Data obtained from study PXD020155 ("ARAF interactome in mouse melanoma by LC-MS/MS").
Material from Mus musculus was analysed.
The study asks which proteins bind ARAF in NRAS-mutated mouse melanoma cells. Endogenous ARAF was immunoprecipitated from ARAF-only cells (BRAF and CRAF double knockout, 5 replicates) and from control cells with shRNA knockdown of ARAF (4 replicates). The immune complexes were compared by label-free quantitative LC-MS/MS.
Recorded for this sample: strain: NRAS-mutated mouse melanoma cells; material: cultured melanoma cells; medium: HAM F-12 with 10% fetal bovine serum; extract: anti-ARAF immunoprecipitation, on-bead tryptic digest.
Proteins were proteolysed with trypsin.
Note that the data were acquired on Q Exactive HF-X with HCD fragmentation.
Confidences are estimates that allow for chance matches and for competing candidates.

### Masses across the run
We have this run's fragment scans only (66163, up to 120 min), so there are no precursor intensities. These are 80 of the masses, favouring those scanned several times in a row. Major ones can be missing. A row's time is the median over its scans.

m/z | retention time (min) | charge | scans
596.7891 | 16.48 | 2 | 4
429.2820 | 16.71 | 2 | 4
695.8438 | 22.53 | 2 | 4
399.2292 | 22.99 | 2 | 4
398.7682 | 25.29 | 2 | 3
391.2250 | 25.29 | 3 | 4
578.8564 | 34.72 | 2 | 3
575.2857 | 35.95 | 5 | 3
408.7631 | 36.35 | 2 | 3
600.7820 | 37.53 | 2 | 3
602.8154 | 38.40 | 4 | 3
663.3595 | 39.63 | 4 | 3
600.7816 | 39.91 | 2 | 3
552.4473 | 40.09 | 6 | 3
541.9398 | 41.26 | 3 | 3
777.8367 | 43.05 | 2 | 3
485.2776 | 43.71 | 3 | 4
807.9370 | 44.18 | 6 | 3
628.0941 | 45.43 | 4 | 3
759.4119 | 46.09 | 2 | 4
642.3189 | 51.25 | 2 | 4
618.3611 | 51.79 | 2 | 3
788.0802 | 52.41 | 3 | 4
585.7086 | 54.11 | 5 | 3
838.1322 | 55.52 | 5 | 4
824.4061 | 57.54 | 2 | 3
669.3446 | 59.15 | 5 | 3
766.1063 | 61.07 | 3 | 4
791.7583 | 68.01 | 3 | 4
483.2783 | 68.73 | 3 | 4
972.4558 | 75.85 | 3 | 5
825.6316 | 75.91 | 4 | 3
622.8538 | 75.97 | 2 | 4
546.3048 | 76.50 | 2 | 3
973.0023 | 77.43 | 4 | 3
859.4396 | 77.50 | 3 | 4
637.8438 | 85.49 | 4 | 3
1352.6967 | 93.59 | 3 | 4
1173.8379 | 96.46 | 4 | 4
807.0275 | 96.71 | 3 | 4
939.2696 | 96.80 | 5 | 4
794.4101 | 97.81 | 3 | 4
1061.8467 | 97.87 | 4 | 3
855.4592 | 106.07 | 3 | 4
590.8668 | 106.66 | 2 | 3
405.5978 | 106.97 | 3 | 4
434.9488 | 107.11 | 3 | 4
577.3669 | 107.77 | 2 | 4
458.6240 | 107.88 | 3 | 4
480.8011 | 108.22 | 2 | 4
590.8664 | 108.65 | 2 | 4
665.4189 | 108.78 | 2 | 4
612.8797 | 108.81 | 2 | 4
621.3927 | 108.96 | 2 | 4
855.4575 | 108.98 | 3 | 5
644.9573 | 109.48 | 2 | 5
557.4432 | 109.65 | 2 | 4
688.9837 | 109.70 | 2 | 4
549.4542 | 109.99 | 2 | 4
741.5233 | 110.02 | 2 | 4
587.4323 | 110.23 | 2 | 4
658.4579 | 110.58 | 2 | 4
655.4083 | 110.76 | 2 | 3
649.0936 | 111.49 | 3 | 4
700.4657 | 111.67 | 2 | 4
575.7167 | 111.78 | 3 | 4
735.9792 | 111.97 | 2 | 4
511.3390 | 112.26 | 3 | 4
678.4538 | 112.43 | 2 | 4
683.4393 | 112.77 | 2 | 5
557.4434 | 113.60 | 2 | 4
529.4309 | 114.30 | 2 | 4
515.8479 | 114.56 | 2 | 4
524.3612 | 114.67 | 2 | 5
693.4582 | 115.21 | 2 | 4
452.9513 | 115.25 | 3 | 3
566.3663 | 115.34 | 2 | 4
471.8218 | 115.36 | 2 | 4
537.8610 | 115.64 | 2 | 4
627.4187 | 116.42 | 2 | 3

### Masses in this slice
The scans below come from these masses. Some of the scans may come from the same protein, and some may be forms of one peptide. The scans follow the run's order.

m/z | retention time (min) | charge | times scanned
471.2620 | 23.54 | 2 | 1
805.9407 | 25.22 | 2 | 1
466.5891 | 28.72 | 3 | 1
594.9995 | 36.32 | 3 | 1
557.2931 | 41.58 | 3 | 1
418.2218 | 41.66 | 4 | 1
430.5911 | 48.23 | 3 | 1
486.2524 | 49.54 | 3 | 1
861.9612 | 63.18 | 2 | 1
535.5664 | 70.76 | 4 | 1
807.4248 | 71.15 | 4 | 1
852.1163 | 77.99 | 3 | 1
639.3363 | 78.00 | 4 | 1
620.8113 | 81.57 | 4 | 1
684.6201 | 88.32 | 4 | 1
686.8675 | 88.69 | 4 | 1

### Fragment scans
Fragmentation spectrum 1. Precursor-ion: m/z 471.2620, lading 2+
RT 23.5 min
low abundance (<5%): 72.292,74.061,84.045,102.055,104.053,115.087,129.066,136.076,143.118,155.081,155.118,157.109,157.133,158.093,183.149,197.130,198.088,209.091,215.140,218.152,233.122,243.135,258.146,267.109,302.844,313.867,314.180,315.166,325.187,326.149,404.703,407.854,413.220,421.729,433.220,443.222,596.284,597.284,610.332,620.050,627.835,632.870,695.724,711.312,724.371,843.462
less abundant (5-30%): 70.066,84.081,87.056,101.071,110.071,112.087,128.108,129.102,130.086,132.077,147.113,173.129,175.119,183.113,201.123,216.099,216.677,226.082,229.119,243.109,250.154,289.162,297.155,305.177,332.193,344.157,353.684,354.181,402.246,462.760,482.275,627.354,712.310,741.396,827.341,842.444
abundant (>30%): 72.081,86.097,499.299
Ions assigned: 175.119 is y1 +R; 289.162 is y3 +GG; 402.246 is y4 +L; 499.299 is y5 +P; 250.154 is y5^2+; 627.354 is y6 +Q; 314.180 is y6^2+; 741.396 is y7 +N; 842.444 is y8 +T; 421.729 is y8^2+; 201.123 is b2 +VT; 315.166 is b3 +N; 443.222 is b4 +Q; 157.109 is y1-H2O; 158.093 is y1-NH3; 482.275 is y5-NH3; 610.332 is y6-NH3; 724.371 is y7-NH3; 413.220 is y8-NH3^2+; 183.113 is b2-H2O; 297.155 is b3-H2O; 173.129 is a2; 198.088 is int(TN-H2O); 216.099 is int(TN); 243.109 is int(NQ); 325.187 is int(PLGG); 344.157 is int(TNQ); 70.066 is imm P; 72.081 is imm V; 74.061 is imm T; 84.045 is imm Q-NH3; 86.097 is imm L/I; 87.056 is imm N; 101.071 is imm Q; 112.087 is imm R-NH3
Plausible peptides:
1. VTNQPLGGR, 99%
From: DNA-directed RNA polymerase I subunit RPA2 (Polr1b, P70700)

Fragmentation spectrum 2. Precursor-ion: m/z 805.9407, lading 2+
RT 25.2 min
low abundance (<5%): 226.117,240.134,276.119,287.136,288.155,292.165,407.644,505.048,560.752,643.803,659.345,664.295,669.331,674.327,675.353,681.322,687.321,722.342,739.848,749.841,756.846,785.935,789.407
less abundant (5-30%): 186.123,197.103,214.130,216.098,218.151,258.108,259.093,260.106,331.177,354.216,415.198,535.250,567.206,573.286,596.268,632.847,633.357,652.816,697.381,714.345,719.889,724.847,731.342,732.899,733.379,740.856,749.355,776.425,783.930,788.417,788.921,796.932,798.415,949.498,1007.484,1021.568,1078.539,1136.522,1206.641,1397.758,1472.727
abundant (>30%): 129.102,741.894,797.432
Ions assigned: 218.151 is y2 +AK; 573.286 is y5 +PEE; 674.327 is y6 +T; 1397.758 is y12; 214.130 is b2 +GR; 632.847 is b11^2+; 697.381 is b12^2+ +E; 732.899 is b13^2+ +A; 129.102 is y1-H2O; 197.103 is b2-NH3; 1021.568 is b9-NH3; 796.932 is precursor-H2O^2+; 797.432 is precursor-NH3^2+
Plausible peptides:
1. GRFAVHRITPEEAK, 90%
From: Small ribosomal subunit protein eS4 (Rps4x, P62702)

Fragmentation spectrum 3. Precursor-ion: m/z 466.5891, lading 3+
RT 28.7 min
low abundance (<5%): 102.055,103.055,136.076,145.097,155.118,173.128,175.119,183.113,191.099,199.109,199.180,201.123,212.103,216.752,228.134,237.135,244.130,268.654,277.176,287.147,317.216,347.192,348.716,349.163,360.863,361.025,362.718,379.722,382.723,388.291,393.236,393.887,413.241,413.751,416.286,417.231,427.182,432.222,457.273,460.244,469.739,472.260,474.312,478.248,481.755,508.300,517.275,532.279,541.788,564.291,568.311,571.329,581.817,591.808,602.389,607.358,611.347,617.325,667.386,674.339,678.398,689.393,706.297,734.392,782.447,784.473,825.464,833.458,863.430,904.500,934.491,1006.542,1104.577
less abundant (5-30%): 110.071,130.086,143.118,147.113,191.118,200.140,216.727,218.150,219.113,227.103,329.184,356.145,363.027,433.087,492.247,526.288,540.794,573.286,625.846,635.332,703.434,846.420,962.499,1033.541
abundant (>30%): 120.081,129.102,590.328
Relative to scan 2, this peptide measures about 213.12 Da lighter. The peaks in common include that scan's y2, y5 and y6. Moved by the same mass, divided by the ion's charge: scan 2's b11^2+ to 526.288 (b9^2+ here).
Ions assigned: 147.113 is y1 +K; 218.150 is y2 +A; 347.192 is y3 +E; 573.286 is y5 +PE; 287.147 is y5^2+; 674.339 is y6 +T; 472.260 is y8^2+ +RI; 540.794 is y9^2+ +H; 360.863 is y9^3+; 590.328 is y10^2+ +V; 393.887 is y10^3+; 625.846 is y11^2+ +A; 219.113 is b2 +FA; 611.347 is b5 +VHR; 362.718 is b6^2+ +I; 413.241 is b7^2+ +T; 526.288 is b9^2+ +PE; 129.102 is y1-H2O; 130.086 is y1-NH3; 200.140 is y2-H2O; 201.123 is y2-NH3; 329.184 is y3-H2O; 532.279 is y9-NH3^2+; 581.817 is y10-NH3^2+; 617.325 is b11-H2O^2+; 191.118 is a2; 199.109 is int(TP); 227.103 is int(PE); 237.135 is int(VH); 356.145 is int(PEE); 393.236 is int(VHR); 427.182 is int(PEEA); 508.300 is int(HRIT); 102.055 is imm E; 110.071 is imm H; 120.081 is imm F
Plausible peptides:
1. FAVHRITPEEAK, 99%
From: Small ribosomal subunit protein eS4 (Rps4x, P62702)
Further peaks fit a co-eluting peptide: M[Oxidation]RIFAPNHVVAK [z=3] - 317.216 is y3; 416.286 is y4; 417.231 is b3; 635.332 is b5; 667.386 is y6

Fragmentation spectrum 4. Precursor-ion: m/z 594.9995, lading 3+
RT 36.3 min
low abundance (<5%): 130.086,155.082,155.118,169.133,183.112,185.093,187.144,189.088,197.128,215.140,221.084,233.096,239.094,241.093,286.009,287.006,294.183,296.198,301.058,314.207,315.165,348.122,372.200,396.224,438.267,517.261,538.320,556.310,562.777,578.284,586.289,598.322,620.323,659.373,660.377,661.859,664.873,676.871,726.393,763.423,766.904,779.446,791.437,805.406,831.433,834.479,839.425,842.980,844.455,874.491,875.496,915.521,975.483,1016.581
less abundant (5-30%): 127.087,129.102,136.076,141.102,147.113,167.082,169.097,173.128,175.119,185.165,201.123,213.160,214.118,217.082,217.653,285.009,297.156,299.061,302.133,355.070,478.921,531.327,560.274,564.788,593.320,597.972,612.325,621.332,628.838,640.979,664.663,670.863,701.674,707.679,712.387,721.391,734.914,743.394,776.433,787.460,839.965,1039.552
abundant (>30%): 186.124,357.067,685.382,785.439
Ions assigned: 147.113 is y1 +K; 531.327 is y4 +RID; 372.200 is y6^2+ +PD; 593.320 is y10^2+; 628.838 is y11^2+ +A; 685.382 is y12^2+ +L; 734.914 is y13^2+ +V; 785.439 is y14^2+ +T; 214.118 is b2 +NV; 315.165 is b3 +T; 129.102 is y1-H2O; 130.086 is y1-NH3; 620.323 is y11-NH3^2+; 676.871 is y12-NH3^2+; 726.393 is y13-NH3^2+; 776.433 is y14-H2O^2+; 297.156 is b3-H2O; 396.224 is b4-H2O; 186.124 is a2; 296.198 is int(TVL-H2O); 314.207 is int(TVL)
Plausible peptides:
1. NVTVLAATNRPDRIDK, 99%
From: ATPase family gene 2 protein homolog A (Afg2a, Q3UMC0)

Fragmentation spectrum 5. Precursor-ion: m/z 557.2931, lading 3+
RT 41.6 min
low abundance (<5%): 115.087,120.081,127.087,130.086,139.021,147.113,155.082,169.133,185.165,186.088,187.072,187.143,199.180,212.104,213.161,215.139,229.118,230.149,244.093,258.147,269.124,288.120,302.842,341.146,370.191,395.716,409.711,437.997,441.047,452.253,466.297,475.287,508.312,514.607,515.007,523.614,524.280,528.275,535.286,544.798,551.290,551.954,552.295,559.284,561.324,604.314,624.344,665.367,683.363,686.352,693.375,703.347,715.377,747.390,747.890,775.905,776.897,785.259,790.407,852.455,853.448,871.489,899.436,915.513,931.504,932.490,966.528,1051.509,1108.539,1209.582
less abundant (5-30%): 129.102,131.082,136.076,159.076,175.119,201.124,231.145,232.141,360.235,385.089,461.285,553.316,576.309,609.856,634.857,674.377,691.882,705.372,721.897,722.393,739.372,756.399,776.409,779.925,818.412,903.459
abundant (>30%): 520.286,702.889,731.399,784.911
Ions assigned: 175.119 is y1 +R; 232.141 is y2 +G; 360.235 is y3 +K; 461.285 is y4 +T; 231.145 is y4^2+; 576.309 is y5 +D; 739.372 is y6 +Y; 370.191 is y6^2+; 852.455 is y7 +I; 561.324 is y9^2+ +RL; 634.857 is y10^2+ +F; 691.882 is y11^2+ +N; 756.399 is y12^2+ +E; 784.911 is y13^2+ +G; 523.614 is y13^3+; 159.076 is b2 +TG; 288.120 is b3 +E; 818.412 is b7; 409.711 is b7^2+; 931.504 is b8 +I; 1209.582 is b10 +YD; 559.284 is y5-NH3; 683.363 is y11-NH3^2+; 747.390 is y12-H2O^2+; 747.890 is y12-NH3^2+; 775.905 is y13-H2O^2+; 131.082 is a2; 551.290 is precursor-H2O^3+; 120.081 is imm F; 136.076 is imm Y; 776.409 is y13-H2O^2+ M+1
Plausible peptides:
1. TGENFRLIYDTKGR, 99%
From: Small ribosomal subunit protein eS4 (Rps4x, P62702)

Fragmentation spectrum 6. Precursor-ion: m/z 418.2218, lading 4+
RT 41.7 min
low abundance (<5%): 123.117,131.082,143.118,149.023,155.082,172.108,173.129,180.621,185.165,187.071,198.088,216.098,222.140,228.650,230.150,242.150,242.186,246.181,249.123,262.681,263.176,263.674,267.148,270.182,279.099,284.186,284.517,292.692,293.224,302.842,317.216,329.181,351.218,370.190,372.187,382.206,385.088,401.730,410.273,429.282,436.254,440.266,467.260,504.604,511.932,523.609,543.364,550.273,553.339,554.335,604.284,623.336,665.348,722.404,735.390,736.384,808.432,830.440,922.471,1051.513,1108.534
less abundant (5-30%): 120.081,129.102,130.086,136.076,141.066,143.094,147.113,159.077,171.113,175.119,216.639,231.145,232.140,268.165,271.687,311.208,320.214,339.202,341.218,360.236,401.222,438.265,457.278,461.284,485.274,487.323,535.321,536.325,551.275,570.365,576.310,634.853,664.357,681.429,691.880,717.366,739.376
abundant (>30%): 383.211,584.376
Same neutral mass as scan 5, in a different charge state and at about the same time. Recurring here: that scan's y4, y4^2+, y5, y6, y6^2+, y10^2+, y11^2+ and y13^3+.
Ions assigned: 175.119 is y1 +R; 232.140 is y2 +G; 360.236 is y3 +K; 180.621 is y3^2+; 461.284 is y4 +T; 231.145 is y4^2+; 576.310 is y5 +D; 739.376 is y6 +Y; 370.190 is y6^2+; 634.853 is y10^2+; 691.880 is y11^2+ +N; 504.604 is y12^3+ +E; 523.609 is y13^3+ +G; 159.077 is b2 +TG; 172.108 is y3-NH3^2+; 222.140 is y4-H2O^2+; 141.066 is b2-H2O; 131.082 is a2; 120.081 is imm F; 136.076 is imm Y
Plausible peptides:
1. TGENFRLIYDTKGR, 99%
From: Small ribosomal subunit protein eS4 (Rps4x, P62702)
Further peaks fit a co-eluting peptide: LKQSLPPGLAVK [z=3] - 147.113 is y1; 242.186 is b2; 246.181 is y2; 317.216 is y3; 457.278 is b4; 487.323 is y5; 570.365 is b5; 584.376 is y6; 681.429 is y7

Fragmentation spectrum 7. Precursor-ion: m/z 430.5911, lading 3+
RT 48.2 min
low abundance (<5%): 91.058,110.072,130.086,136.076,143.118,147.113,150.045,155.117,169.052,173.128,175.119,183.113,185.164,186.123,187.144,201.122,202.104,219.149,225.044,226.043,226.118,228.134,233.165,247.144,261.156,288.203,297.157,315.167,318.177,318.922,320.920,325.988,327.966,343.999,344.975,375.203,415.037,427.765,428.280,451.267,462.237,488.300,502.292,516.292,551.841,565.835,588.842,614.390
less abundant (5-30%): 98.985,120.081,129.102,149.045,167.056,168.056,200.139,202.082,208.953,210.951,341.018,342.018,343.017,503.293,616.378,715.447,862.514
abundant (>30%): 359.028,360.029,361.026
Ions assigned: 147.113 is y1 +K; 261.156 is y2 +N; 318.177 is y3 +G; 503.293 is y5 +GK; 616.378 is y6 +I; 715.447 is y7 +V; 862.514 is y8 +F; 488.300 is y9^2+ +I; 588.842 is y11^2+ +SN; 201.122 is b2 +LS; 315.167 is b3 +N; 129.102 is y1-H2O; 130.086 is y1-NH3; 183.113 is b2-H2O; 297.157 is b3-H2O; 173.128 is a2; 120.081 is imm F
Plausible peptides:
1. LSNIFVIGKGNK, 90%
From: Small ribosomal subunit protein eS4 (Rps4x, P62702)

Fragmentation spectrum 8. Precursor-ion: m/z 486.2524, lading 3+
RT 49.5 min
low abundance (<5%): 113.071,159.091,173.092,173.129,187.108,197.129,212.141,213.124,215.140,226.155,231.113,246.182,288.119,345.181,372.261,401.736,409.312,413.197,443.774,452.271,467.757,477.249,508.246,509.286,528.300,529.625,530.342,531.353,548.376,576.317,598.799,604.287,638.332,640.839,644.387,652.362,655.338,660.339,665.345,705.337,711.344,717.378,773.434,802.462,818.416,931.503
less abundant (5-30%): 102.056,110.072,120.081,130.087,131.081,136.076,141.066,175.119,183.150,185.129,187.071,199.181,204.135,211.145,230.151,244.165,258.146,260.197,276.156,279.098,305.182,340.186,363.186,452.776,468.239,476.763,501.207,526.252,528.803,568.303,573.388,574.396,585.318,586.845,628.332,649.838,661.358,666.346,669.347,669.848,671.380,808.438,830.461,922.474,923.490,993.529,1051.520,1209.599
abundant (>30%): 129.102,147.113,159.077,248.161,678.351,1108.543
Relative to scan 5, the neutral mass is about 213.12 Da lighter. Shared peaks include that scan's b2, b3, b7, b8 and b10. Shifted by that mass, divided by the ion's charge: scan 5's y3 to 147.113 (y1 here), y4 to 248.161 (y2 here), y5 to 363.186 (y3 here), y6 to 526.252 (y4 here), y10^2+ to 528.300 (y8^2+ here).
Ions assigned: 147.113 is y1 +K; 248.161 is y2 +T; 363.186 is y3 +D; 526.252 is y4 +Y; 528.300 is y8^2+; 585.318 is y9^2+ +N; 649.838 is y10^2+ +E; 678.351 is y11^2+ +G; 159.077 is b2 +TG; 288.119 is b3 +E; 705.337 is b6 +NFR; 818.416 is b7 +L; 931.503 is b8 +I; 1209.599 is b10 +YD; 129.102 is y1-H2O; 130.087 is y1-NH3; 230.151 is y2-H2O; 345.181 is y3-H2O; 173.092 is y3-H2O^2+; 508.246 is y4-H2O; 576.317 is y9-H2O^2+; 640.839 is y10-H2O^2+; 669.347 is y11-H2O^2+; 141.066 is b2-H2O; 131.081 is a2; 187.071 is int(GE); 279.098 is int(YD); 530.342 is int(FRLI); 102.056 is imm E; 120.081 is imm F; 136.076 is imm Y; 528.803 is y8^2+ M+1; 669.848 is y11-H2O^2+ M+1
Plausible peptides:
1. TGENFRLIYDTK, 99%
From: Small ribosomal subunit protein eS4 (Rps4x, P62702)

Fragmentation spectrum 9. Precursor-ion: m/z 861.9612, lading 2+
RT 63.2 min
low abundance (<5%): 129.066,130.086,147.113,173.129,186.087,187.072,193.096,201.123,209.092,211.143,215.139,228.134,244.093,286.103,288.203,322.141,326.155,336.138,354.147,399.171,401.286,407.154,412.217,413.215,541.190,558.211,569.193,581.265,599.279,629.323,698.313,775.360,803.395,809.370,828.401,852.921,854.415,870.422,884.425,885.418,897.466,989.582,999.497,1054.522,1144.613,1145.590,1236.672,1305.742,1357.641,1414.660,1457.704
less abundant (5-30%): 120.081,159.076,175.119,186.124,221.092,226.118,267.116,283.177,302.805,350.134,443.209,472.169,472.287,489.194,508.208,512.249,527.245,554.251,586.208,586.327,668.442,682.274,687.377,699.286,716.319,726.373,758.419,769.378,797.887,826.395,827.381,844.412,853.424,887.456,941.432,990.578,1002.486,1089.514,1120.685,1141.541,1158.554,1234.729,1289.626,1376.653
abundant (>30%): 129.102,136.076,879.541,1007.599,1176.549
Ions assigned: 175.119 is y1 +R; 288.203 is y2 +L; 401.286 is y3 +I; 668.442 is y6 +PGL; 879.541 is y8 +PN; 1007.599 is y9 +Q; 1120.685 is y10 +I; 1234.729 is y11 +N; 489.194 is b5; 716.319 is b7 +NI; 941.432 is b9 +QP; 990.578 is y9-NH3; 286.103 is b3-H2O; 472.169 is b5-NH3; 586.208 is b6-NH3; 698.313 is b7-H2O; 413.215 is int(NANI)
Plausible peptides:
1. SSENANIQPNPGLILR, 99%
From: Mediator of RNA polymerase II transcription subunit 24 (Med24, Q99K74)

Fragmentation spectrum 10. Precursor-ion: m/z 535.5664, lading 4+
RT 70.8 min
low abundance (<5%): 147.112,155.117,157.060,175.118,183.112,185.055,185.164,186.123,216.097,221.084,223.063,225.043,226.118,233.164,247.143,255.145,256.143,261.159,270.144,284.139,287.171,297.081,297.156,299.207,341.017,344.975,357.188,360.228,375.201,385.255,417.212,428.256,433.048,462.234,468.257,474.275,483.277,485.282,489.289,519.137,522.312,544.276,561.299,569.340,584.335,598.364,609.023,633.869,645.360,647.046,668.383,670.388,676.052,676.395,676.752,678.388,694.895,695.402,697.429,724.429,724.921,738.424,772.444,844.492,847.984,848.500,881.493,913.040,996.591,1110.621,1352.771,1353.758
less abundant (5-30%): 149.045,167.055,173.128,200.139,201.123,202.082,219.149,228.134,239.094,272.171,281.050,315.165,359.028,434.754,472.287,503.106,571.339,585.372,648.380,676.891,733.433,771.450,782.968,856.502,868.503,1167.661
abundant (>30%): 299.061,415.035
Compared with scan 7, this peptide measures about 849.49 Da heavier. Shared peaks include scan 7's b2 and b3. Shifted by that mass, divided by the ion's charge: scan 7's y1 to 996.591 (y8 here), y3 to 1167.661 (y10 here), y5 to 1352.771 (y12 here), y9^2+ to 913.040 (y16^2+ here).
Ions assigned: 175.118 is y1 +R; 272.171 is y2 +P; 385.255 is y3 +L; 472.287 is y4 +S; 585.372 is y5 +I; 771.450 is y6 +W; 868.503 is y7 +P; 434.754 is y7^2+; 996.591 is y8 +K; 1167.661 is y10 +GN; 584.335 is y10^2+; 648.380 is y11^2+ +K; 1352.771 is y12 +G; 676.891 is y12^2+; 733.433 is y13^2+ +I; 489.289 is y13^3+; 782.968 is y14^2+ +V; 522.312 is y14^3+; 856.502 is y15^2+ +F; 571.339 is y15^3+; 913.040 is y16^2+ +I; 609.023 is y16^3+; 647.046 is y17^3+ +N; 676.052 is y18^3+ +S; 201.123 is b2 +LS; 315.165 is b3 +N; 844.492 is b8; 255.145 is y2-NH3; 228.134 is y4-NH3^2+; 668.383 is y12-NH3^2+; 724.429 is y13-H2O^2+; 724.921 is y13-NH3^2+; 847.984 is y15-NH3^2+; 183.112 is b2-H2O; 297.156 is b3-H2O; 676.395 is b13-NH3^2+; 173.128 is a2; 287.171 is a3; 186.123 is int(GK); 202.082 is int(SN); 219.149 is int(FV-CO); 233.164 is int(IF-CO); 247.143 is int(FV); 256.143 is int(PW-CO); 261.159 is int(IF); 284.139 is int(PW); 299.207 is int(IGK); 357.188 is int(GKGN); 360.228 is int(IFV); 375.201 is int(NIF); 462.234 is int(SNIF)
Plausible peptides:
1. LSNIFVIGKGNKPWISLPR, 99%
From: Small ribosomal subunit protein eS4 (Rps4x, P62702)

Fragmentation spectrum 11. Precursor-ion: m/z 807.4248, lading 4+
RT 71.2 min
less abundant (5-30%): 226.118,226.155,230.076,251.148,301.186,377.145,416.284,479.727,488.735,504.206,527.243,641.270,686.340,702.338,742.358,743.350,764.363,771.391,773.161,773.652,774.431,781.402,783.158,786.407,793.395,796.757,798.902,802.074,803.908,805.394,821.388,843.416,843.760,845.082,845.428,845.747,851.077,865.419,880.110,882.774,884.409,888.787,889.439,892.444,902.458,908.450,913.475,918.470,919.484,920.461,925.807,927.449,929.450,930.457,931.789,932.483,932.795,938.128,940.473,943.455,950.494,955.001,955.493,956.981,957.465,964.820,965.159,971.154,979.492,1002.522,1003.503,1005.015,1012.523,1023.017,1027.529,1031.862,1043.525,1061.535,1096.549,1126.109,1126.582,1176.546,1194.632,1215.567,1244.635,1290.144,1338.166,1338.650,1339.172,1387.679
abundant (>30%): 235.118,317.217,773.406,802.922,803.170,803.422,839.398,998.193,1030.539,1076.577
Ions assigned: 317.217 is y3 +IGK; 416.284 is y4 +V; 919.484 is y17^2+; 955.001 is y18^2+ +A; 1012.523 is y19^2+ +D; 1076.577 is y20^2+ +K; 1126.109 is y21^2+ +V; 1194.632 is y22^2+ +H; 796.757 is y22^3+; 998.193 is y28^3+; 1030.539 is y29^3+ +P; 773.161 is y29^4+; 235.118 is b2 +HP; 641.270 is b6; 839.398 is b8 +VV; 488.735 is b9^2+ +H; 851.077 is b24^3+; 888.787 is b25^3+ +I; 1027.529 is b29^3+; 821.388 is b8-H2O; 479.727 is b9-H2O^2+; 686.340 is b13-H2O^2+; 802.922 is precursor-H2O^4+; 803.170 is precursor-NH3^4+; 504.206 is int(PGSFD); 773.406 is y29^4+ M+1; 773.652 is y29^4+ M+2; 803.422 is precursor-NH3^4+ M+1
Plausible peptides:
1. HPGSFDVVHVKDANGNSFATRLSNIFVIGK, 90%
From: Small ribosomal subunit protein eS4 (Rps4x, P62702)

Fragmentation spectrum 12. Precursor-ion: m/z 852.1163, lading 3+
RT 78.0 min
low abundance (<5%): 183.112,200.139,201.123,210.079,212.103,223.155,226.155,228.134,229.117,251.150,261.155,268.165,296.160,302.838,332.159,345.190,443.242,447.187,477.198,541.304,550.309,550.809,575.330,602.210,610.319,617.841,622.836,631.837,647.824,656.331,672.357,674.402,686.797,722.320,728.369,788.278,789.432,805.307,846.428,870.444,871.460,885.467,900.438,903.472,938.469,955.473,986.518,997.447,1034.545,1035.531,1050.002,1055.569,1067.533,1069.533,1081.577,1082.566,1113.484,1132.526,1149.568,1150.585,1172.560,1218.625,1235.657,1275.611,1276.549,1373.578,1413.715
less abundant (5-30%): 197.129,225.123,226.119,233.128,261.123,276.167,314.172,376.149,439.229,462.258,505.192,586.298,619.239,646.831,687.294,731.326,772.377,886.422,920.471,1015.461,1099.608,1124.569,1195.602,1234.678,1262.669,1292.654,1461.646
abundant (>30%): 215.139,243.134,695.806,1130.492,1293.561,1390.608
Ions assigned: 462.258 is y4; 575.330 is y5 +I; 674.402 is y6 +V; 789.432 is y7 +D; 920.471 is y8 +M; 1067.533 is y9 +F; 1124.569 is y10 +G; 1195.602 is y11 +A; 1292.654 is y12 +P; 646.831 is y12^2+; 728.369 is y13^2+ +Y; 229.117 is b2 +ID; 885.467 is b8; 443.242 is b8^2+; 1099.608 is b10 +IT; 550.309 is b10^2+; 1262.669 is b11 +Y; 631.837 is b11^2+; 1275.611 is y12-NH3; 1082.566 is b10-NH3; 541.304 is b10-H2O^2+; 622.836 is b11-H2O^2+; 1413.715 is b13-NH3; 201.123 is a2; 1234.678 is a11; 846.428 is precursor-NH3^3+; 550.809 is b10^2+ M+1
Plausible peptides:
1. IDGKVRTDITYPAGFMDVISIDK, 99%
From: Small ribosomal subunit protein eS4 (Rps4x, P62702)
Further peaks fit a co-eluting peptide: ELAPYDENWFYTR [z=2] - 243.134 is b2; 276.167 is y2; 314.172 is b3; 439.229 is y3; 586.298 is y4; 772.377 is y5; 886.422 is y6; 1015.461 is y7; 1130.492 is y8; 1390.608 is y10; 1461.646 is y11

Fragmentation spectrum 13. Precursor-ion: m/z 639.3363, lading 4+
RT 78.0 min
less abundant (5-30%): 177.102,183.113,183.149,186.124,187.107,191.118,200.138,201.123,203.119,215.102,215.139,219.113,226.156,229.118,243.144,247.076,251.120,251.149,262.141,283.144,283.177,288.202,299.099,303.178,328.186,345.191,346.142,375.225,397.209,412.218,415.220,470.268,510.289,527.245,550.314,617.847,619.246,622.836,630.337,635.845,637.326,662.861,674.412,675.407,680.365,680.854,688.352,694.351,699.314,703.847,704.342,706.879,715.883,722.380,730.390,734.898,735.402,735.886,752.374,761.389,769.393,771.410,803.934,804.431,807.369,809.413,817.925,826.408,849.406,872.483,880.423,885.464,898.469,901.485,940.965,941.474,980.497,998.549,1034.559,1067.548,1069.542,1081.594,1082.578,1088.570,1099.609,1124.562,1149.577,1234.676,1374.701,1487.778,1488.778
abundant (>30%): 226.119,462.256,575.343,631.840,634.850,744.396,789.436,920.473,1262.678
The same neutral mass as scan 12, at another charge and at about the same time. Recurring here: scan 12's b11^2+, y4, y5, y6, y7, y8, y9 and y10.
Ions assigned: 262.141 is y2 +DK; 375.225 is y3 +I; 462.256 is y4 +S; 575.343 is y5 +I; 674.412 is y6 +V; 789.436 is y7 +D; 920.473 is y8 +M; 1067.548 is y9 +F; 1124.562 is y10 +G; 229.118 is b2 +ID; 885.464 is b8; 998.549 is b9 +I; 1099.609 is b10 +T; 550.314 is b10^2+; 1262.678 is b11 +Y; 631.840 is b11^2+; 680.365 is b12^2+ +P; 715.883 is b13^2+ +A; 1487.778 is b14 +G; 744.396 is b14^2+; 817.925 is b15^2+ +F; 940.965 is b17^2+ +MD; 397.209 is b4-NH3; 1081.594 is b10-H2O; 1082.578 is b10-NH3; 622.836 is b11-H2O^2+; 706.879 is b13-H2O^2+; 735.402 is b14-H2O^2+; 735.886 is b14-NH3^2+; 809.413 is b15-NH3^2+; 201.123 is a2; 1234.676 is a11; 186.124 is int(GK); 187.107 is int(DV-CO); 215.102 is int(DV); 215.139 is int(IT); 226.119 is int(PAG); 247.076 is int(MD); 328.186 is int(DVI); 346.142 is int(MDV); 415.220 is int(DVIS); 941.474 is b17^2+ M+1; 1488.778 is b14 M+1
Plausible peptides:
1. IDGKVRTDITYPAGFMDVISIDK, 99%
From: Small ribosomal subunit protein eS4 (Rps4x, P62702)

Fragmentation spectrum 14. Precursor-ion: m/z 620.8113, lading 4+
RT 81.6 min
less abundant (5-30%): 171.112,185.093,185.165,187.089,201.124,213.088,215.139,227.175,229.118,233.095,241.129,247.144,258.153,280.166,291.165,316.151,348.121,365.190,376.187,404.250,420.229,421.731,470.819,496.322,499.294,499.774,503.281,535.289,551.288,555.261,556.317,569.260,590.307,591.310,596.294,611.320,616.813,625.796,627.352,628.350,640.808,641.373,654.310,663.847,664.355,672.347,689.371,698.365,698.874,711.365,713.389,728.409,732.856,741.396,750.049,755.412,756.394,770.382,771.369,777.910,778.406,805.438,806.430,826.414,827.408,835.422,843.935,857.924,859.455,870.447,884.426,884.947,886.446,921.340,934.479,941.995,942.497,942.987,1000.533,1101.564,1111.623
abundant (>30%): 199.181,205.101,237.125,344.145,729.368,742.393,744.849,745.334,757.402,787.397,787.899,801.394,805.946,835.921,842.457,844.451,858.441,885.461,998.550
Ions assigned: 291.165 is y3 +SGK; 404.250 is y4 +L; 535.289 is y5 +M; 672.347 is y6 +H; 729.368 is y7 +G; 365.190 is y7^2+; 842.457 is y8 +L; 421.731 is y8^2+; 998.550 is y10 +GV; 499.774 is y10^2+; 1111.623 is y11 +L; 556.317 is y11^2+; 641.373 is y13^2+ +GL; 503.281 is y15^3+ +PE; 750.049 is y22^3+; 233.095 is b2 +TM; 348.121 is b3 +D; 711.365 is y7-H2O; 205.101 is a2; 827.408 is precursor^3+
Plausible peptides:
1. TMDADHSKSPEGLLGVLGHMLSGK, 99%
From: Mediator of RNA polymerase II transcription subunit 24 (Med24, Q99K74)

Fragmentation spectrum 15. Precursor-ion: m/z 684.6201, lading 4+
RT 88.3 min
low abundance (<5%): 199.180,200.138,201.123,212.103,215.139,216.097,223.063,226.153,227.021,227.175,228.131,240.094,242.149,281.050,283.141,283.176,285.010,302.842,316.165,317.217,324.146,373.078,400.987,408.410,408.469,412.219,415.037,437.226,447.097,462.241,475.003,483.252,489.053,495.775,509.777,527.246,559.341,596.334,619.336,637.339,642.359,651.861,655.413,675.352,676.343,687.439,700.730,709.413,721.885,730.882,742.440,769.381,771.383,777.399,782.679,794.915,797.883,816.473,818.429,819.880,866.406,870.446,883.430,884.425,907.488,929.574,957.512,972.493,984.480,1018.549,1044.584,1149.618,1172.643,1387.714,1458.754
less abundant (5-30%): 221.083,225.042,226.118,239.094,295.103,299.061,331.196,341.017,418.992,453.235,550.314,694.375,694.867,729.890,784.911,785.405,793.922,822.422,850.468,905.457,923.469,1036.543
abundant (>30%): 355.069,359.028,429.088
Ions assigned: 317.217 is y3 +GIK; 559.341 is y5 +EL; 687.439 is y6 +K; 816.473 is y7 +E; 929.574 is y8 +L; 1044.584 is y9 +D; 1172.643 is y10 +Q; 1458.754 is y13 +ASQ; 729.890 is y13^2+; 793.922 is y14^2+ +Q; 850.468 is y15^2+ +L; 957.512 is y17^2+ +TL; 324.146 is b2 +HW; 437.226 is b3 +I; 550.314 is b4 +I; 637.339 is b5 +S; 694.375 is b6 +G; 822.422 is b7 +Q; 923.469 is b8 +T; 462.241 is b8^2+; 1036.543 is b9 +L; 784.911 is y14-H2O^2+; 785.405 is y14-NH3^2+; 619.336 is b5-H2O; 676.343 is b6-H2O; 905.457 is b8-H2O; 453.235 is b8-H2O^2+; 1018.549 is b9-H2O; 509.777 is b9-H2O^2+
Plausible peptides:
1. HWIISGQTLLQASQQDLEKELGIK, 90%
From: Liprin-beta-1 (Ppfibp1, Q8C8U0)

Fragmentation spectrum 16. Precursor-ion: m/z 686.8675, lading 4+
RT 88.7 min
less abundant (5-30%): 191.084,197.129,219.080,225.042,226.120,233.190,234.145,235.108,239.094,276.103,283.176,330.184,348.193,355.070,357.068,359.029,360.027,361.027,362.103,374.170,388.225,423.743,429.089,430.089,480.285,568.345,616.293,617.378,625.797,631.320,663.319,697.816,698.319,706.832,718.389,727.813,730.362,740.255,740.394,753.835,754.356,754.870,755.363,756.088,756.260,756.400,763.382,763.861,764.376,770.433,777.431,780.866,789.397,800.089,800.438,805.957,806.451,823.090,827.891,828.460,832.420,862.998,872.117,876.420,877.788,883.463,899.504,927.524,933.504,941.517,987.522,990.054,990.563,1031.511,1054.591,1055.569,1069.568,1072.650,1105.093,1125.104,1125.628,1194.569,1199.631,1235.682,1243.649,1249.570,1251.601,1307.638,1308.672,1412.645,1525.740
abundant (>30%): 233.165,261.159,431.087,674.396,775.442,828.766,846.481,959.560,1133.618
Ions assigned: 234.145 is y2 +SK; 617.378 is y5 +NLR; 674.396 is y6 +G; 775.442 is y7 +T; 388.225 is y7^2+; 846.481 is y8 +A; 423.743 is y8^2+; 959.560 is y9 +L; 480.285 is y9^2+; 1072.650 is y10 +L; 756.400 is y13^2+ +FEY; 933.504 is y16^2+ +TRP; 990.054 is y17^2+ +L; 1054.591 is y18^2+ +E; 1105.093 is y19^2+ +T; 1133.618 is y20^2+ +G; 756.088 is y20^3+; 828.766 is y22^3+ +SM; 877.788 is y23^3+ +F; 261.159 is b2 +IF; 348.193 is b3 +S; 755.363 is b13^2+; 828.460 is y8-H2O; 1125.104 is y20-NH3^2+; 330.184 is b3-H2O; 827.891 is b14-H2O^2+; 233.165 is a2; 191.084 is int(SM-CO); 219.080 is int(SM); 235.108 is int(FS); 276.103 is int(SMG); 374.170 is int(PFE); 990.563 is y17^2+ M+1
Plausible peptides:
1. IFSMGTELTRPFEYLLATGNLRSK, 99%
From: DNA-directed RNA polymerase I subunit RPA2 (Polr1b, P70700)

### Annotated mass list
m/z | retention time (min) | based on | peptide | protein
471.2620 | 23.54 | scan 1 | VTNQPLGGR | Polr1b
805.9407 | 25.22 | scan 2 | GRFAVHRITPEEAK | Rps4x
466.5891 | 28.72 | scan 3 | FAVHRITPEEAK | Rps4x
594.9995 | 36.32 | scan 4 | NVTVLAATNRPDRIDK | Afg2a
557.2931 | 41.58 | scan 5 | TGENFRLIYDTKGR | Rps4x
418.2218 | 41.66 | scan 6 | TGENFRLIYDTKGR | Rps4x
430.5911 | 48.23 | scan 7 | LSNIFVIGKGNK | Rps4x
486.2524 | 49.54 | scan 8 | TGENFRLIYDTK | Rps4x
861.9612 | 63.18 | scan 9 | SSENANIQPNPGLILR | Med24
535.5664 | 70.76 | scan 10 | LSNIFVIGKGNKPWISLPR | Rps4x
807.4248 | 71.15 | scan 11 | HPGSFDVVHVKDANGNSFATRLSNIFVIGK | Rps4x
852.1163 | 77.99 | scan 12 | IDGKVRTDITYPAGFMDVISIDK | Rps4x
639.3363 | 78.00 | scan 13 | IDGKVRTDITYPAGFMDVISIDK | Rps4x
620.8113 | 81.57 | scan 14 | TMDADHSKSPEGLLGVLGHMLSGK | Med24
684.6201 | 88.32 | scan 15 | HWIISGQTLLQASQQDLEKELGIK | Ppfibp1
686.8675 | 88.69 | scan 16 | IFSMGTELTRPFEYLLATGNLRSK | Polr1b

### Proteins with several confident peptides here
- Scans 1 and 16: 2 peptides of DNA-directed RNA polymerase I subunit RPA2 (Polr1b, P70700). These scans cover residues 419-442 and 1021-1029 of its 1135 residues.
- Scans 2, 3, 5, 6, 7, 8, 10, 11, 12 and 13: 8 peptides of Small ribosomal subunit protein eS4 (Rps4x, P62702). These scans cover residues 72-120 and 201-240 of its 263 residues.
- Scans 9 and 14: 2 peptides of Mediator of RNA polymerase II transcription subunit 24 (Med24, Q99K74). These scans cover residues 395-410 and 421-444 of its 987 residues.